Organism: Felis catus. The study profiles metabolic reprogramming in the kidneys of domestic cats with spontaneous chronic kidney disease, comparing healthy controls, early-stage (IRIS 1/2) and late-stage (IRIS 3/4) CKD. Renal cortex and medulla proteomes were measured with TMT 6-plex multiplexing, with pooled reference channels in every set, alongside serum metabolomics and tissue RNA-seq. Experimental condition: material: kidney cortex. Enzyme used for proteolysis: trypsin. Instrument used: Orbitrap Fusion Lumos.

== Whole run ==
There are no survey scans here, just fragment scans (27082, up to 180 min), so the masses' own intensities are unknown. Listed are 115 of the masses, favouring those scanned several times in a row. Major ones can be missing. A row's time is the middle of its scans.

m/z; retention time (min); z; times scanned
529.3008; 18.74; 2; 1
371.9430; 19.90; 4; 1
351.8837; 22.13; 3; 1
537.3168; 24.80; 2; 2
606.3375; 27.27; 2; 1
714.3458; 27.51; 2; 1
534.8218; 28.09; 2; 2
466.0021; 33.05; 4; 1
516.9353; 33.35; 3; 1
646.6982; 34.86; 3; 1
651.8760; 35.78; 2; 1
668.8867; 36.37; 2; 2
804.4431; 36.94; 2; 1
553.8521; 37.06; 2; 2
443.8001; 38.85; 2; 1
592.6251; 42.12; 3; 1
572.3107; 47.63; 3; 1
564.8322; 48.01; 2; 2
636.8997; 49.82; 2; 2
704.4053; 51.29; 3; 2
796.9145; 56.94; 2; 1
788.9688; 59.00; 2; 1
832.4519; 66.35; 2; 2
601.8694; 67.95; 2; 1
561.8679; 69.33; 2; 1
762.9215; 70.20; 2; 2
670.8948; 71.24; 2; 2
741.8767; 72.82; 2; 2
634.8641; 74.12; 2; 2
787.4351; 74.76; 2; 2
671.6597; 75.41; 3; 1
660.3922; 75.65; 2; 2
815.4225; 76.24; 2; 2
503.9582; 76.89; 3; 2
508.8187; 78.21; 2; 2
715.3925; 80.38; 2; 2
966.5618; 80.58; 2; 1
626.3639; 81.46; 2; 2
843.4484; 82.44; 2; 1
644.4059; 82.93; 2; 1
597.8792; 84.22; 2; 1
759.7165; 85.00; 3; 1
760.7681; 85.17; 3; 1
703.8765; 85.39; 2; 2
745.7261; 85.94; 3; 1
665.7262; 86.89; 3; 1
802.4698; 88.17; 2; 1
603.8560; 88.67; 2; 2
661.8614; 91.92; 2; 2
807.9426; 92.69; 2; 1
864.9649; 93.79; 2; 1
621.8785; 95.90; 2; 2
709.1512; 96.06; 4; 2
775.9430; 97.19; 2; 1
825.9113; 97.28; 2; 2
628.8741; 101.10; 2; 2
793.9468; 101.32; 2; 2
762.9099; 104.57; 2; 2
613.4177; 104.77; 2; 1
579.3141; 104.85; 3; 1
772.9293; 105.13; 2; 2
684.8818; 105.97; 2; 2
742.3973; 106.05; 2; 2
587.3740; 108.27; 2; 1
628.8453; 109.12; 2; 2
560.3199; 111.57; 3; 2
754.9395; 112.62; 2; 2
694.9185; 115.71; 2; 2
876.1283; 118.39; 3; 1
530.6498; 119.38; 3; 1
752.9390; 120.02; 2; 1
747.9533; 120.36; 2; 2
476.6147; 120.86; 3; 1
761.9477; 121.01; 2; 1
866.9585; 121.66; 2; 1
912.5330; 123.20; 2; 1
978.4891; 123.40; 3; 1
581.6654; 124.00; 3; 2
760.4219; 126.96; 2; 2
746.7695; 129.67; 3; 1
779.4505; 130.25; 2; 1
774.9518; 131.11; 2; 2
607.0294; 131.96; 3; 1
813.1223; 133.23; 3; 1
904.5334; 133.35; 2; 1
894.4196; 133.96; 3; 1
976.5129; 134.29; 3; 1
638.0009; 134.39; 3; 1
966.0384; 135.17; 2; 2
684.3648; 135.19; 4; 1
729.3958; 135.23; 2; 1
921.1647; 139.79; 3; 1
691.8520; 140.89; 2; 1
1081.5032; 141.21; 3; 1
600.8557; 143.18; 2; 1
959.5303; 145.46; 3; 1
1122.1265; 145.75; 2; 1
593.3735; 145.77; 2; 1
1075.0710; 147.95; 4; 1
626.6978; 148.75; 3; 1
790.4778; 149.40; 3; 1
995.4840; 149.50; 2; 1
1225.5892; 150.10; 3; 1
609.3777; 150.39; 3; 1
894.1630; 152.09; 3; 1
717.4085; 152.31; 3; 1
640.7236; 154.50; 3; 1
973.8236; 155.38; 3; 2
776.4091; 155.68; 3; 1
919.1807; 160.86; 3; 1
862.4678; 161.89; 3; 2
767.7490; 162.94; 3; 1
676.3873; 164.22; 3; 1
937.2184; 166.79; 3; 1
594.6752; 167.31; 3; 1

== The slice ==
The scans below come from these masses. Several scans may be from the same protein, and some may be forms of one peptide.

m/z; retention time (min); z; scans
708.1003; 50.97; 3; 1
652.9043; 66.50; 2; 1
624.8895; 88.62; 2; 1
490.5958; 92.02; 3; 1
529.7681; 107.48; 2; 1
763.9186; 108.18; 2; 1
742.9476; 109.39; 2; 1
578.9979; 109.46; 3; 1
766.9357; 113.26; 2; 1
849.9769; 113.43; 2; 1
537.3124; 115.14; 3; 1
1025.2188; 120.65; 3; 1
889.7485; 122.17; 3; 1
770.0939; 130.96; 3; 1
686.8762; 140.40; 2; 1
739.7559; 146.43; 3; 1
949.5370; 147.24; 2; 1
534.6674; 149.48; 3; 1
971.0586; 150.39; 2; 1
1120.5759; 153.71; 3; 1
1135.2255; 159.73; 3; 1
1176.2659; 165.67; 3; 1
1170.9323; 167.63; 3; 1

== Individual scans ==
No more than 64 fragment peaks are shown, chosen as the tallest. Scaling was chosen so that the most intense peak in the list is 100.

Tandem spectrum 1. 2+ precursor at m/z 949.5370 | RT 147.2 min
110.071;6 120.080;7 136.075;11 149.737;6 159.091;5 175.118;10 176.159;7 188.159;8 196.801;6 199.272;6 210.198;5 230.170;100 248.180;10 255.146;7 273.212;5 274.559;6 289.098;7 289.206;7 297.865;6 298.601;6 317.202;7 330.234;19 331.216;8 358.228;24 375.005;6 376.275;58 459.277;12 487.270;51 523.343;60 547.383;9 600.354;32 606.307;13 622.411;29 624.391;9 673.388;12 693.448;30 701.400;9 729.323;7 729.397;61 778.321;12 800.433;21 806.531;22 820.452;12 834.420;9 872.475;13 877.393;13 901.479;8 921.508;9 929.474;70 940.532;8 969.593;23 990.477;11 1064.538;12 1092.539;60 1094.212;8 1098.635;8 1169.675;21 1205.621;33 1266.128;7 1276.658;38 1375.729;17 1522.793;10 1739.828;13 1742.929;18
Annotation: 376.28: y1, 523.34: y2, 622.41: y3, 693.45: y4, 806.53: y5, 969.59: y6, 1098.64: y7, 1169.68: y8, 358.23: b1, 487.27: b2, 600.35: b3, 729.40: b4, 800.43: b5, 929.47: b6, 1092.54: b7, 1205.62: b8, 1276.66: b9, 1375.73: b10, 1522.79: b11, 330.23: a1, 459.28: a2, 701.40: a4, 901.48: a6, 1064.54: a7, 940.53: precursor-H2O++, 120.08: Imm-F, 136.08: Imm-Y, 230.17: tag ion
Candidate sequences:
- (tmt)-QELEAEYLAVFK(tmt) (almost certain, 99%)

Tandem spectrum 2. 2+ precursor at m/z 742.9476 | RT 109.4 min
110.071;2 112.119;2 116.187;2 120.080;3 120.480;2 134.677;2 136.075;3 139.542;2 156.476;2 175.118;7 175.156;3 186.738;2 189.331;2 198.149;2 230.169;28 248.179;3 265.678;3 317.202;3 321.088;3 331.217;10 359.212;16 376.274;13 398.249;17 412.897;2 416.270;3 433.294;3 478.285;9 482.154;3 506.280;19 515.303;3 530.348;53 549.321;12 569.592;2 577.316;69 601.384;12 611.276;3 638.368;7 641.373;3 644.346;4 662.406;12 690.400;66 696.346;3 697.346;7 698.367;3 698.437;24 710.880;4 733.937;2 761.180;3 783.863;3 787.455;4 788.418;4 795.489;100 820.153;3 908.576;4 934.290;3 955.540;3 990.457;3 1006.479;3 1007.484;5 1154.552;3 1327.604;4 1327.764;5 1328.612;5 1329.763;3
Annotation: 376.27: y1, 433.29: y2, 530.35: y3, 601.38: y4, 698.44: y5, 795.49: y6, 398.25: y6++, 908.58: y7, 359.21: b1, 506.28: b2, 577.32: b3, 690.40: b4, 787.46: b5, 955.54: b7, 416.27: y2-NH3, 331.22: a1, 478.29: a2, 549.32: a3, 662.41: a4, 733.94: precursor-H2O++, 120.08: Imm-F, 230.17: tag ion
Candidate sequences:
- (tmt)-EFALPPAPGK(tmt) (almost certain, 99%)

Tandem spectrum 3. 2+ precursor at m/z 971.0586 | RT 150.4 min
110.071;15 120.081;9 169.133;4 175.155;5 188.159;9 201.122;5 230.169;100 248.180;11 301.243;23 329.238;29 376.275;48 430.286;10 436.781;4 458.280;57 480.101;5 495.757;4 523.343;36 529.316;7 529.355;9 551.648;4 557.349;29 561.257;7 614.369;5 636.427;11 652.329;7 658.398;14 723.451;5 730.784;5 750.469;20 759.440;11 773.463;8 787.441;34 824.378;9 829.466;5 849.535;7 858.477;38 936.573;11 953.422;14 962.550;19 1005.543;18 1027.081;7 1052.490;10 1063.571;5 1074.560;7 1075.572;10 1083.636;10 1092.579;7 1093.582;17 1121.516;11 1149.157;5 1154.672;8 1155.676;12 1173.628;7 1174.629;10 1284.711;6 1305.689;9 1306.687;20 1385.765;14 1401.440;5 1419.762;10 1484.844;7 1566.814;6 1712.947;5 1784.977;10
Annotation: 376.28: y1, 523.34: y2, 636.43: y3, 750.47: y4, 849.54: y5, 936.57: y6, 1083.64: y7, 1154.67: y8, 329.24: b1, 458.28: b2, 557.35: b3, 658.40: b4, 787.44: b5, 858.48: b6, 1005.54: b7, 1092.58: b8, 1305.69: b10, 1074.56: b8-H2O, 1173.63: b9-H2O, 301.24: a1, 430.29: a2, 529.36: a3, 759.44: a5, 962.55: precursor-NH3++, 201.12: int VT, 120.08: Imm-F, 230.17: tag ion, 1174.63: b9-H2O isotope
Candidate sequences:
- (tmt)-VEVTEAFSVNIFK(tmt) (almost certain, 99%)

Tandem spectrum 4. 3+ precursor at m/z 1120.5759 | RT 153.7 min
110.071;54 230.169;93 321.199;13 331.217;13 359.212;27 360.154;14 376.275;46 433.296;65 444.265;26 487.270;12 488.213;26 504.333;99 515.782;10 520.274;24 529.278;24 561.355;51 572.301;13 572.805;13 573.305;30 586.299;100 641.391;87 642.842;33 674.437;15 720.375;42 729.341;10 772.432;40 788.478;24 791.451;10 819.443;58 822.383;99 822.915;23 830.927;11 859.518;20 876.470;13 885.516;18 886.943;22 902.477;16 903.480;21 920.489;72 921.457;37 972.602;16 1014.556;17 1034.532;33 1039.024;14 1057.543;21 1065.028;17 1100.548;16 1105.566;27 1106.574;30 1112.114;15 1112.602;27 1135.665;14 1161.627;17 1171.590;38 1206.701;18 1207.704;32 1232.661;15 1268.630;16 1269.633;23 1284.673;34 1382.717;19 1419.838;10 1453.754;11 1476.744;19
Annotation: 376.28: y1, 433.30: y2, 504.33: y3, 641.39: y4, 321.20: y4++, 772.43: y5, 885.52: y6, 1014.56: y7, 1161.63: y8, 1232.66: y9, 444.27: b2, 573.31: b3, 720.38: b4, 819.44: b5, 920.49: b6, 1057.54: b7, 529.28: b7++, 1171.59: b8, 586.30: b8++, 1284.67: b9, 642.84: b9++, 572.81: y8-NH3++, 902.48: b6-H2O, 520.27: b7-H2O++, 791.45: a5, 360.15: int PFD, 488.21: int PFDQ, 110.07: Imm-H, 230.17: tag ion
Candidate sequences:
- (tmt)-VDEFVTHNLPFDQINEAFELMHAGK(tmt) (almost certain, 99%)

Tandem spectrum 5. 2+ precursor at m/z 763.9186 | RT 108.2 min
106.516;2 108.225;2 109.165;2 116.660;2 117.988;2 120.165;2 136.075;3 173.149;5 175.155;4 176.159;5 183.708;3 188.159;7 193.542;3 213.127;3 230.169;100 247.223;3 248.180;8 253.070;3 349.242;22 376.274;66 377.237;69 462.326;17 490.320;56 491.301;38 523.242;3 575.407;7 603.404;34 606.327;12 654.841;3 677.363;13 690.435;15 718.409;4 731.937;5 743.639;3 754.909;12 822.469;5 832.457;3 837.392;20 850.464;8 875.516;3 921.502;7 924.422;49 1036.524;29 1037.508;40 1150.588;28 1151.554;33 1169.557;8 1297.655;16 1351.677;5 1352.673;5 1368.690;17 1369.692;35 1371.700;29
Annotation: 376.27: y1, 491.30: y2, 606.33: y3, 677.36: y4, 837.39: y5, 924.42: y6, 1037.51: y7, 1150.59: y8, 377.24: b1, 490.32: b2, 603.40: b3, 690.44: b4, 850.46: b5, 921.50: b6, 1036.52: b7, 1151.55: b8, 832.46: b5-H2O, 349.24: a1, 462.33: a2, 575.41: a3, 822.47: a5, 754.91: precursor-H2O++, 230.17: tag ion
Candidate sequences:
- (tmt)-FILSC(cam)ADDK(tmt) (almost certain, 99%)

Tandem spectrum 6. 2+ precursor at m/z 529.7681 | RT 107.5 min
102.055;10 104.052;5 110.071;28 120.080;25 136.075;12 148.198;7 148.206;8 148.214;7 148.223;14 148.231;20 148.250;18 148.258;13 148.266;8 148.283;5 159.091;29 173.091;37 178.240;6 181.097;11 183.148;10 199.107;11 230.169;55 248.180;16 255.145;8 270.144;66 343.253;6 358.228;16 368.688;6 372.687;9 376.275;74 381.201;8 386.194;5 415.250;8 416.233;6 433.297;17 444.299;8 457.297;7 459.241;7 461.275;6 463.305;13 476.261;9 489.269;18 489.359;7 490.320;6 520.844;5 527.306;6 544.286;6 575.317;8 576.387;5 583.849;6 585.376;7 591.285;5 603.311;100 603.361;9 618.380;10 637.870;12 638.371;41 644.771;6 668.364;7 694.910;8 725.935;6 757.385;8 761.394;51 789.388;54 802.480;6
Annotation: 173.09: y2, 270.14: y3, 358.23: b1, 489.27: b2, 603.31: b3, 789.39: b4, 461.28: a2, 575.32: a3, 761.39: a4, 104.05: Imm-M, 159.09: Imm-W, 230.17: tag ion
Candidate sequences:
- (tmt)-QMNWPPG (highly likely, 85%)
- another sequence or form (less likely, 15%)

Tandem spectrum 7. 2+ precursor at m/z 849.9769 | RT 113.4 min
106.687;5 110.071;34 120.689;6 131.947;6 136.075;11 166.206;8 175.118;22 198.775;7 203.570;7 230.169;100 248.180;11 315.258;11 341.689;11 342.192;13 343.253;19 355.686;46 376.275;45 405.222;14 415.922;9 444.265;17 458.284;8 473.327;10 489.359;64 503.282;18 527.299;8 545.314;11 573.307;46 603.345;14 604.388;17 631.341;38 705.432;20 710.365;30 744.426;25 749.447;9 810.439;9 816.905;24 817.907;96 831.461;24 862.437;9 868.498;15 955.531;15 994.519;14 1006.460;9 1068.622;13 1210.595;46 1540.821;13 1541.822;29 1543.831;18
Annotation: 376.28: y1, 489.36: y2, 604.39: y3, 705.43: y4, 868.50: y5, 955.53: y6, 1068.62: y7, 343.25: b1, 503.28: b2, 631.34: b3, 744.43: b4, 831.46: b5, 994.52: b6, 1210.60: b8, 315.26: a1, 603.35: a3, 136.08: Imm-Y, 230.17: tag ion
Candidate sequences:
- (tmt)-LC(cam)QLSYTDIK(tmt) (almost certain, 99%)

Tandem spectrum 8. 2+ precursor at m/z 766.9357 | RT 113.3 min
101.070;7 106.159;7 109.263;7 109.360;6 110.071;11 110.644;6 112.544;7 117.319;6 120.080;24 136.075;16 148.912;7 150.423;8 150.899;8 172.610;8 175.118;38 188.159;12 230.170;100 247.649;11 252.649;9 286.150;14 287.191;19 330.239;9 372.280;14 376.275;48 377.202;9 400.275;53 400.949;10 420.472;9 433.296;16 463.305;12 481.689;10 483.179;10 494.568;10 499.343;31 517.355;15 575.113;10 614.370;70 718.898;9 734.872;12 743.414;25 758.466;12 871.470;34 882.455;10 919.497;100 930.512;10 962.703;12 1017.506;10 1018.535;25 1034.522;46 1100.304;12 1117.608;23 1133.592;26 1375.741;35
Annotation: none made
Candidate sequences: not identified

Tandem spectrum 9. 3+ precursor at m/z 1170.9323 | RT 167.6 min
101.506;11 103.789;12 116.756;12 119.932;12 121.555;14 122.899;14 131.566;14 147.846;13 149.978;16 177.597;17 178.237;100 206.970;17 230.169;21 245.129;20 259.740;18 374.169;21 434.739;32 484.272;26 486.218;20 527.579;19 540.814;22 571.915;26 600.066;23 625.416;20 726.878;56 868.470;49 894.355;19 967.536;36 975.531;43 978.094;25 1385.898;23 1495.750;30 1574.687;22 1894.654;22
Annotation: 975.53: y7, 1495.75: y11, 868.47: b6, 967.54: b7, 230.17: tag ion
Candidate sequences:
- (tmt)-DNNPVVVLENELMYGVPFEFPSEAQSK(tmt) (about even, 60%)
- another sequence or form (about even, 40%)

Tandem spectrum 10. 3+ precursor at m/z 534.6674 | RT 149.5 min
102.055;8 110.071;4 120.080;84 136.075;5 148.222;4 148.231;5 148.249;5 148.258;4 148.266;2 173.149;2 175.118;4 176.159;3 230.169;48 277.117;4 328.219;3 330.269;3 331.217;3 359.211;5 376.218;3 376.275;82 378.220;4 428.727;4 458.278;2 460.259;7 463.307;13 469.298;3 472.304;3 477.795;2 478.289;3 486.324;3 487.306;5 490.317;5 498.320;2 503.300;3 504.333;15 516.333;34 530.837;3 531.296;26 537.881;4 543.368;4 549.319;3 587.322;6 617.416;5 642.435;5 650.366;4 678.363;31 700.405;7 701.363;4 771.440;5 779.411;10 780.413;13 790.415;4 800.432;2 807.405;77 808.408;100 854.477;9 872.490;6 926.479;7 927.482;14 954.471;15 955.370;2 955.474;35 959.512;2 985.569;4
Annotation: 376.28: y1, 504.33: y2, 617.42: y3, 587.32: b3, 700.41: b4, 771.44: b5, 872.49: b6, 985.57: b7, 486.32: y2-H2O, 487.31: y2-NH3, 854.48: b6-H2O, 102.06: Imm-E, 230.17: tag ion
Candidate sequences:
- (tmt)-LEDLATLIQK(tmt) (almost certain, 99%)

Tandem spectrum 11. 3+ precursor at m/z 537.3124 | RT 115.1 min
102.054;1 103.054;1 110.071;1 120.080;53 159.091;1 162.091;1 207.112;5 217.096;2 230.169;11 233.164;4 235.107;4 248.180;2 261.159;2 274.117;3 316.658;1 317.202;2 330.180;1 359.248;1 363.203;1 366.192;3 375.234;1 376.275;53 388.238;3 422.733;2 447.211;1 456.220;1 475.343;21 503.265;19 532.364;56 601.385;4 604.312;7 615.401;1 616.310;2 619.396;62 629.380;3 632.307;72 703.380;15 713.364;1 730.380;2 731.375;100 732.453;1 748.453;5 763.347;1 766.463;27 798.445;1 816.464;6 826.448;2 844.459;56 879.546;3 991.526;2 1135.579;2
Annotation: 376.28: y1, 475.34: y2, 532.36: y3, 619.40: y4, 766.46: y5, 879.55: y6, 317.20: b1, 388.24: b2, 503.27: b3, 632.31: b4, 731.38: b5, 844.46: b6, 991.53: b7, 1135.58: b9, 359.25: y1-NH3, 601.39: y4-H2O, 748.45: y5-H2O, 713.36: b5-H2O, 826.45: b6-H2O, 604.31: a4, 703.38: a5, 816.46: a6, 207.11: int FS-CO, 217.10: int FS-H2O, 233.16: int LF-CO, 235.11: int FS, 261.16: int LF, 102.05: Imm-E, 120.08: Imm-F, 230.17: tag ion
Candidate sequences:
- (tmt)-SADEVLFSGVK(tmt) (almost certain, 99%)

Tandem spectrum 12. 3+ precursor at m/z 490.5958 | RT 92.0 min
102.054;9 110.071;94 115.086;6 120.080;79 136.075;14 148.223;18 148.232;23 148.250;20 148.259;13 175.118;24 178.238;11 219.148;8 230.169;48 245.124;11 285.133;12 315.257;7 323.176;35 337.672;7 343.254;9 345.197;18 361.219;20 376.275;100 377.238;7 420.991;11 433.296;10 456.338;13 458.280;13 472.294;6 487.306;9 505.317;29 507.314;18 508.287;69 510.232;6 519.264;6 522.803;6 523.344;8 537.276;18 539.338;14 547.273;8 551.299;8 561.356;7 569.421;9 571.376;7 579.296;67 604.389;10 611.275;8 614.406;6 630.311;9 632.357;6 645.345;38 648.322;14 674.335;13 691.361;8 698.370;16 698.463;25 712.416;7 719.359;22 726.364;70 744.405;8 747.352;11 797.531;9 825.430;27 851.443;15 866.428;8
Annotation: 175.12: y1, 361.22: y3, 508.29: y4, 645.35: y5, 323.18: y5++, 345.20: b1, 579.30: b3, 726.36: b4, 825.43: b5, 245.12: y2-NH3, 551.30: a3, 698.37: a4, 285.13: int HF, 110.07: Imm-H, 120.08: Imm-F, 136.08: Imm-Y, 230.17: tag ion
Candidate sequences:
- (tmt)-DYAFVHFVSR (almost certain, 99%)
Likely co-fragmented peptide: (tmt)-LILEVHQFSR, 3+, precursor 490.96. Ions: 456.34: b2, 537.28: y4, 569.42: b3, 674.34: y5, 698.46: b4, 797.53: b5

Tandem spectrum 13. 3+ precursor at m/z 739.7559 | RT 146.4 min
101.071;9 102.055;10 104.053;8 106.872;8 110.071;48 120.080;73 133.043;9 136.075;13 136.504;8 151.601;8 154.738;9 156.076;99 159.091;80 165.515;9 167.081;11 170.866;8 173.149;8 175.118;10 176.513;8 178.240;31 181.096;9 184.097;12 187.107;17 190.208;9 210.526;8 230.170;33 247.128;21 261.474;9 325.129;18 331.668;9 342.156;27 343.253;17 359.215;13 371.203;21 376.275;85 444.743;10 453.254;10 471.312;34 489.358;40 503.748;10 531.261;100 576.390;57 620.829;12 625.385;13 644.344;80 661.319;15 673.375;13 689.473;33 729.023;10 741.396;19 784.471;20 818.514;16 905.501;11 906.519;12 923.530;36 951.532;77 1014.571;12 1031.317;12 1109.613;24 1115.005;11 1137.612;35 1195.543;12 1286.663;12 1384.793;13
Annotation: 376.28: y1, 489.36: y2, 576.39: y3, 689.47: y4, 818.51: y5, 343.25: b1, 471.31: b2, 625.39: b4, 1286.66: b10, 905.50: b7-H2O, 661.32: int PSFTDL, 101.07: Imm-Q, 102.06: Imm-E, 120.08: Imm-F, 230.17: tag ion
Candidate sequences:
- (tmt)-IQPGNPSFTDLELSLK(tmt) (almost certain, 99%)

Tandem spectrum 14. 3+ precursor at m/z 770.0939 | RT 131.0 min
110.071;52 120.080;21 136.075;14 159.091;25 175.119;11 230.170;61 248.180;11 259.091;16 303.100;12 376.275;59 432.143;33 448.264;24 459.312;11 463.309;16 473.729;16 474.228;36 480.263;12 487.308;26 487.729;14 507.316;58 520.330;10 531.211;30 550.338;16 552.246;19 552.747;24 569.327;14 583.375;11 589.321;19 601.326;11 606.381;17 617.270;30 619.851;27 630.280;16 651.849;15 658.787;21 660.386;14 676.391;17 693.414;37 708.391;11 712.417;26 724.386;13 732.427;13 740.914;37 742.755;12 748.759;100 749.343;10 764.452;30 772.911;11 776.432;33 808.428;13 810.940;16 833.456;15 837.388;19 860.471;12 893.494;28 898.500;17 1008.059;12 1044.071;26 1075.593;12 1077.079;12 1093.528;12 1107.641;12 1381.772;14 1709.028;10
Annotation: 376.28: y1, 507.32: y2, 606.38: y3, 693.41: y4, 764.45: y5, 893.49: y6, 480.26: b6++, 601.33: b8++, 651.85: b9++, 708.39: b10++, 772.91: b11++, 808.43: b12++, 676.39: y4-NH3, 724.39: y11-NH3++, 583.38: b3-NH3, 748.76: precursor-CH4SO+++, 230.17: tag ion
Candidate sequences:
- (tmt)-TIRPM(ox)DIETIEASVMK(tmt) (almost certain, 99%)

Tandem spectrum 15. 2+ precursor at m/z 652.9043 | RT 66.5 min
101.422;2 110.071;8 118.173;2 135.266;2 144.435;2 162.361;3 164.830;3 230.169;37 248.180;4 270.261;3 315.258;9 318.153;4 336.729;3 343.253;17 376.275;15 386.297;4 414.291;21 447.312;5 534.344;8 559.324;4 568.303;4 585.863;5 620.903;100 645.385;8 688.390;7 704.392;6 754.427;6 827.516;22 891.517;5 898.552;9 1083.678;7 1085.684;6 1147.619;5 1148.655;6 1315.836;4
Annotation: 376.28: y1, 447.31: y2, 534.34: y3, 891.52: y6, 343.25: b1, 414.29: b2, 827.52: y6-CH4SO, 898.55: y7-CH4SO, 315.26: a1, 386.30: a2, 620.90: precursor-CH4SO++, 230.17: tag ion
Candidate sequences:
- (tmt)-LAPM(ox)LSAK(tmt) (almost certain, 99%)

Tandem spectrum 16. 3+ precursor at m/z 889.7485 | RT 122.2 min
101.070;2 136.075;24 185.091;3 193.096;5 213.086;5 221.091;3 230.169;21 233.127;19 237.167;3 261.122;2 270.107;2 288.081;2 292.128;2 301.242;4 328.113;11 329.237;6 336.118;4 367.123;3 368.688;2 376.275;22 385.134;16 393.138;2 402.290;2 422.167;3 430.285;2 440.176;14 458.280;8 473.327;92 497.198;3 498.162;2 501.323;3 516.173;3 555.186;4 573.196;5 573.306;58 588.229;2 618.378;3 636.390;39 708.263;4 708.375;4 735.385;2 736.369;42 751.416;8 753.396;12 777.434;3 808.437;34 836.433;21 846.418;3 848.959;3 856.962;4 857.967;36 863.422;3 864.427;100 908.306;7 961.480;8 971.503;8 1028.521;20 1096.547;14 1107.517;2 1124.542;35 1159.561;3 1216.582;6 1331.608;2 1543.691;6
Annotation: 376.28: y1, 473.33: y2, 237.17: y2++, 636.39: y3, 751.42: y4, 808.44: y5, 971.50: y6, 1028.52: y7, 1159.56: y8, 1216.58: y9, 1331.61: y10, 1543.69: y12, 329.24: b1, 458.28: b2, 573.31: b3, 736.37: b4, 864.43: b5, 961.48: b6, 1124.54: b7, 618.38: y3-H2O, 846.42: b5-H2O, 1107.52: b7-NH3, 301.24: a1, 430.29: a2, 708.38: a4, 836.43: a5, 1096.55: a7, 185.09: int PD-CO, 193.10: int GY-CO, 213.09: int PD, 221.09: int GY, 233.13: int PY-CO, 261.12: int PY, 288.08: int DDG, 292.13: int YQ, 328.11: int PDD, 336.12: int YGD, 385.13: int PDDG, 393.14: int GYGD, 516.17: int PDDGM, 573.20: int PDDGMG, 588.23: int PYPDD, 101.07: Imm-Q, 136.08: Imm-Y, 230.17: tag ion
Candidate sequences:
- (tmt)-VEDYQPYPDDGMGYGDYPK(tmt) (almost certain, 99%)

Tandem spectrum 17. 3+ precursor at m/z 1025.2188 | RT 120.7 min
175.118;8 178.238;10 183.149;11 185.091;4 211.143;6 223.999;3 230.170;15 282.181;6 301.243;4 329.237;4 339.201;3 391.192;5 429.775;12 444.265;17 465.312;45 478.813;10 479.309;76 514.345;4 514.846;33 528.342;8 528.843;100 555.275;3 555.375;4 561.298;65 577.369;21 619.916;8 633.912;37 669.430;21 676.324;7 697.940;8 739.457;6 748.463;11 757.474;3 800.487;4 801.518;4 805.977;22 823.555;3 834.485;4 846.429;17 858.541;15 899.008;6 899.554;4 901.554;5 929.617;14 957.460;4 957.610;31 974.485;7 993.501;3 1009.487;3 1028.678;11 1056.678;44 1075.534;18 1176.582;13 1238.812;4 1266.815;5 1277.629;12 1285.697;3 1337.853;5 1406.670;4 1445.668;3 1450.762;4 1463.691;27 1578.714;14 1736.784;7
Annotation: 175.12: y1, 391.19: y3, 561.30: y5, 676.32: y6, 846.43: y8, 974.49: y9, 1075.53: y10, 1176.58: y11, 1277.63: y12, 1406.67: y13, 1463.69: y14, 1578.71: y15, 1736.78: y17, 1009.49: y20++, 329.24: b1, 444.27: b2, 801.52: b3, 858.54: b4, 429.78: b4++, 957.61: b5, 479.31: b5++, 1056.68: b6, 528.84: b6++, 577.37: b7++, 1266.82: b8, 633.91: b8++, 1337.85: b9, 669.43: b9++, 697.94: b10++, 748.46: b11++, 805.98: b12++, 834.49: b13++, 899.01: b14++, 957.46: y9-NH3, 739.46: b11-H2O++, 301.24: a1, 929.62: a5, 1028.68: a6, 1238.81: a8, 183.15: int PL-CO, 211.14: int PL, 282.18: int PLA, 339.20: int PLAG, 555.28: int PLAGTD, 230.17: tag ion
Candidate sequences:
- (tmt)-VDK(tmt)GVVPLAGTDGETTTQGLDGLSER (almost certain, 99%)

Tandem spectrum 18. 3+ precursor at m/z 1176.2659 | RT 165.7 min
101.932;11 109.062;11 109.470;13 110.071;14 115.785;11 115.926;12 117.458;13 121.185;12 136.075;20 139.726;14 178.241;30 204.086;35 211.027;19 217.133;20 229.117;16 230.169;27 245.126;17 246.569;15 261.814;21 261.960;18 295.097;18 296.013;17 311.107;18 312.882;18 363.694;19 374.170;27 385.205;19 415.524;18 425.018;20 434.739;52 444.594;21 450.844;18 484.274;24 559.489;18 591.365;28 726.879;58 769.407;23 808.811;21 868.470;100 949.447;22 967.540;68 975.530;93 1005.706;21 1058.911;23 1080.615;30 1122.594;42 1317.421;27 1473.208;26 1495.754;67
Annotation: 591.37: y3, 975.53: y7, 1122.59: y8, 1495.75: y11, 769.41: b5, 868.47: b6, 967.54: b7, 1080.62: b8, 374.17: int PFE, 136.08: Imm-Y, 230.17: tag ion
Candidate sequences:
- (tmt)-DNNPVVVLENELM(ox)YGVPFEFPSEAQSK(tmt) (highly likely, 90%)

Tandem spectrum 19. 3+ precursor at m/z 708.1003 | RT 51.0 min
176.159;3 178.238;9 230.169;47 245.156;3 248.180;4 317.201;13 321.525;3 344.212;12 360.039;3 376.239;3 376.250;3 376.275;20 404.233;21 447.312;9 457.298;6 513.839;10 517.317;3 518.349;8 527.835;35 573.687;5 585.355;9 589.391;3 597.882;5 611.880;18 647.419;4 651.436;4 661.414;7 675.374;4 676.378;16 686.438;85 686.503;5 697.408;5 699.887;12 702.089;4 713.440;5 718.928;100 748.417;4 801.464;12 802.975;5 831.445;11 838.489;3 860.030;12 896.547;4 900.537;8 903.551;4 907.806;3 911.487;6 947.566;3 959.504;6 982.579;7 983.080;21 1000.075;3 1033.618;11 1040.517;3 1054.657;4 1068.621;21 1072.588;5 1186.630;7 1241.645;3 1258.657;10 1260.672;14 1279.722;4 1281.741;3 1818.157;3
Annotation: 376.28: y1, 447.31: y2, 518.35: y3, 589.39: y4, 686.44: y5, 801.46: y6, 900.54: y7, 1068.62: y9, 713.44: y10++, 860.03: y13++, 573.69: y13+++, 903.55: y14++, 317.20: b1, 404.23: b2, 697.41: b5, 1054.66: b6, 527.84: b6++, 611.88: b8++, 661.41: b9++, 718.93: b10++, 802.98: b12++, 838.49: b13++, 376.24: a2, 702.09: precursor-H2O+++, 651.44: int PPVK(tmt), 230.17: tag ion
Candidate sequences:
- (tmt)-SSPPVK(tmt)PAVDPAAAK(tmt) (almost certain, 99%)

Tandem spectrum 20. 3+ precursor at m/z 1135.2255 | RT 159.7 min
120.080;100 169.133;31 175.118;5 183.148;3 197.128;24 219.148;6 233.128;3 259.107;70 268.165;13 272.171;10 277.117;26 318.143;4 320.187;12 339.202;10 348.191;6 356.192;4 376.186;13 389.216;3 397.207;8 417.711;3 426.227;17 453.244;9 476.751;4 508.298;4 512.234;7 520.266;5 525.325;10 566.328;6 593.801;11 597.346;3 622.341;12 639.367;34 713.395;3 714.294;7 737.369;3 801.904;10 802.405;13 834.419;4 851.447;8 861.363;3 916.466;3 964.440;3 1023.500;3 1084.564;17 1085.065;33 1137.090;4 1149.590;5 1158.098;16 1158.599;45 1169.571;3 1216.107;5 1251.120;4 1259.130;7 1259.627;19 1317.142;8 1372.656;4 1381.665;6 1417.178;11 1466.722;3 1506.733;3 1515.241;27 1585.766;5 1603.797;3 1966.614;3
Annotation: 175.12: y1, 272.17: y2, 525.33: y4, 639.37: y5, 320.19: y5++, 851.45: y7, 426.23: y7++, 476.75: y8++, 520.27: y9++, 593.80: y10++, 801.90: y14++, 1084.56: y19++, 1158.10: y20++, 1259.13: y22++, 277.12: b2, 376.19: b3, 508.30: y4-NH3, 622.34: y5-NH3, 737.37: y6-NH3, 834.42: y7-NH3, 417.71: y7-NH3++, 1169.57: y10-NH3, 1585.77: y14-NH3, 1149.59: y20-NH3++, 1372.66: y24-NH3++, 259.11: b2-H2O, 348.19: a3, 169.13: int VP-CO, 197.13: int VP, 268.17: int PVA, 318.14: int PYG, 339.20: int PIQ, 356.19: int IQN, 397.21: int PVAE, 453.24: int PIQN, 512.23: int PVAED, 566.33: int PIQNL, 120.08: Imm-F, 802.41: y14++ isotope, 1085.07: y19++ isotope, 1259.63: y22++ isotope
Candidate sequences:
- (ac)-SFVPVAEDSDFPIQNLPYGVFSTPDNPRPR (highly likely, 90%)

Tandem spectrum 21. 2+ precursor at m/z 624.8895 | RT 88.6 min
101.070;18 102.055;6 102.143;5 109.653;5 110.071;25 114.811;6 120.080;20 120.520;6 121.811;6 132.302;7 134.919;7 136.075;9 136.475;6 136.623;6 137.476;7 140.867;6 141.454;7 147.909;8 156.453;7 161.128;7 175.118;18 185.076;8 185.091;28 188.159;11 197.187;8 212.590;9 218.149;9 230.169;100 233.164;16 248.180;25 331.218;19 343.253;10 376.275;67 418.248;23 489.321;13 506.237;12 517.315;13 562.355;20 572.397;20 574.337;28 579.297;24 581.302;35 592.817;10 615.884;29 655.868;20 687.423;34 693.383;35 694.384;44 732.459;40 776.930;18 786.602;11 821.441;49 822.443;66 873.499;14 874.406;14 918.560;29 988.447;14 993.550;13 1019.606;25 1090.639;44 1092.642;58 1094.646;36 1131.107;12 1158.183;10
Annotation: 376.28: y1, 562.36: y2, 732.46: y4, 918.56: y6, 331.22: b1, 418.25: b2, 517.32: b3, 574.34: b4, 687.42: b5, 873.50: b6, 489.32: a3, 615.88: precursor-H2O++, 230.17: tag ion
Candidate sequences:
- (tmt)-TSVGLWK(tmt) (almost certain, 99%)

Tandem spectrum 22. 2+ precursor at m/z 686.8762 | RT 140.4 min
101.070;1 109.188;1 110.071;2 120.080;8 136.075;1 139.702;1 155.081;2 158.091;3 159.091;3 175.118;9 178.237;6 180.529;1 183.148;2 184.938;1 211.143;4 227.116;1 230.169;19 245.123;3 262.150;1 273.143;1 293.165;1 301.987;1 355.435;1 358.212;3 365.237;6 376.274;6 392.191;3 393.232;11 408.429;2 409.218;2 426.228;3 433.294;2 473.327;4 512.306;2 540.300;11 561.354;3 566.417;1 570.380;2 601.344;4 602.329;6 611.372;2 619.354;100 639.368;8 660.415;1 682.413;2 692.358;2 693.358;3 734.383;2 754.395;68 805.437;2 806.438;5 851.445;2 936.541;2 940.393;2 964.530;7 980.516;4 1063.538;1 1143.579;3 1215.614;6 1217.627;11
Annotation: 175.12: y1, 262.15: y2, 409.22: y3, 619.35: y5, 734.38: y6, 980.52: y8, 393.23: b1, 540.30: b2, 639.37: b3, 754.40: b4, 851.45: b5, 964.53: b6, 158.09: y1-NH3, 245.12: y2-NH3, 392.19: y3-NH3, 601.34: y5-H2O, 602.33: y5-NH3, 365.24: a1, 512.31: a2, 611.37: a3, 936.54: a6, 183.15: int PL-CO, 211.14: int PL, 358.21: int PLF, 120.08: Imm-F, 136.08: Imm-Y, 230.17: tag ion
Candidate sequences:
- (tmt)-YFVDPLFSR (almost certain, 99%)

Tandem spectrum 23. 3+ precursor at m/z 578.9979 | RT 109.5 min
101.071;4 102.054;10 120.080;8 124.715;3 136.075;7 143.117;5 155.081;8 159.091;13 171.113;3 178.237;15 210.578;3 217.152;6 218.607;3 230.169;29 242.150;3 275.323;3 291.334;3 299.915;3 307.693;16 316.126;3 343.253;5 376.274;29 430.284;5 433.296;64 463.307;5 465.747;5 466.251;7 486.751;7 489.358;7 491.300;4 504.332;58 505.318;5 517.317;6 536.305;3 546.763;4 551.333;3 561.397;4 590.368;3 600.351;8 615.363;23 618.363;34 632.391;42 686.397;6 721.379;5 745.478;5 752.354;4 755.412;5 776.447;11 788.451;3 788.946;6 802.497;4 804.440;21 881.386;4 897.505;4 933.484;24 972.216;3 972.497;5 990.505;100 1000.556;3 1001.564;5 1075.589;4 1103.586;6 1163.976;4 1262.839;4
Annotation: 376.27: y1, 433.30: y2, 217.15: y2++, 504.33: y3, 632.39: y4, 745.48: y5, 802.50: y6, 343.25: b1, 430.28: b2, 517.32: b3, 618.36: b4, 804.44: b5, 933.48: b6, 990.51: b7, 1103.59: b8, 615.36: y4-NH3, 600.35: b4-H2O, 972.50: b7-H2O, 590.37: a4, 776.45: a5, 1075.59: a8, 143.12: int GI-CO, 171.11: int GI, 242.15: int IQ, 316.13: int WE, 101.07: Imm-Q, 102.05: Imm-E, 159.09: Imm-W, 230.17: tag ion
Candidate sequences:
- (tmt)-LSSTWEGIQAGK(tmt) (almost certain, 99%)

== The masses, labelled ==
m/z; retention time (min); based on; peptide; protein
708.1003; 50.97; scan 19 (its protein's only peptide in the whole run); (tmt)-SSPPVK(tmt)PAVDPAAAK(tmt); CIAPIN1 (rests on one peptide)
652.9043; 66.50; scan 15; (tmt)-LAPM(ox)LSAK(tmt); TALDO1
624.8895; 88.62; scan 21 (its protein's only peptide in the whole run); (tmt)-TSVGLWK(tmt); EMP1 (rests on one peptide)
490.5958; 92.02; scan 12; (tmt)-DYAFVHFVSR; RBM47
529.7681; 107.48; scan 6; (tmt)-QMNWPPG; HINT1
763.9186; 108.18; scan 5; (tmt)-FILSC(cam)ADDK(tmt); PAFAH1B1
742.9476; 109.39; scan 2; (tmt)-EFALPPAPGK(tmt); BAX
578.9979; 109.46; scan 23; (tmt)-LSSTWEGIQAGK(tmt); TALDO1
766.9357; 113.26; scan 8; unknown; -
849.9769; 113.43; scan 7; (tmt)-LC(cam)QLSYTDIK(tmt); NUDT12
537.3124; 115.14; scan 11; (tmt)-SADEVLFSGVK(tmt); SNX5
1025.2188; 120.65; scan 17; (tmt)-VDK(tmt)GVVPLAGTDGETTTQGLDGLSER; ALDOC
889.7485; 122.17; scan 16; (tmt)-VEDYQPYPDDGMGYGDYPK(tmt); NMRK1
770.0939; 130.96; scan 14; (tmt)-TIRPM(ox)DIETIEASVMK(tmt); PDHB
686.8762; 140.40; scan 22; (tmt)-YFVDPLFSR; AKR1C3
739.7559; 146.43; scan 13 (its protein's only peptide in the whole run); (tmt)-IQPGNPSFTDLELSLK(tmt); AP1B1 (rests on one peptide)
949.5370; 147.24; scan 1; (tmt)-QELEAEYLAVFK(tmt); SNX5
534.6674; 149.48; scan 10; (tmt)-LEDLATLIQK(tmt); MYO1B
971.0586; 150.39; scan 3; (tmt)-VEVTEAFSVNIFK(tmt); LAMP1
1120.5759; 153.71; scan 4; (tmt)-VDEFVTHNLPFDQINEAFELMHAGK(tmt); ADH5
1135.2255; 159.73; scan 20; (ac)-SFVPVAEDSDFPIQNLPYGVFSTPDNPRPR; FAH
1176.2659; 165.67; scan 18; (tmt)-DNNPVVVLENELM(ox)YGVPFEFPSEAQSK(tmt); PDHB
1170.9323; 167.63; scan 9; (tmt)-DNNPVVVLENELMYGVPFEFPSEAQSK(tmt) (uncertain); PDHB, if the peptide is right

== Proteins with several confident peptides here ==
- Scans 1 and 11: 2 peptides of Sorting nexin 5 (SNX5, A0ABI7VXB1). These scans cover residues 252-263 and 319-329 of its 530 residues.
- Scans 14 and 18: 2 peptides of Pyruvate dehydrogenase E1 component subunit beta (PDHB, A0ABI7YSZ8). These scans cover residues 193-219 and 270-285 of its 359 residues. Scan 9 may belong here too.
- Scans 15 and 23: 2 peptides of Transaldolase (TALDO1, A0ABI7W701). These scans cover residues 143-154 and 297-304 of its 364 residues.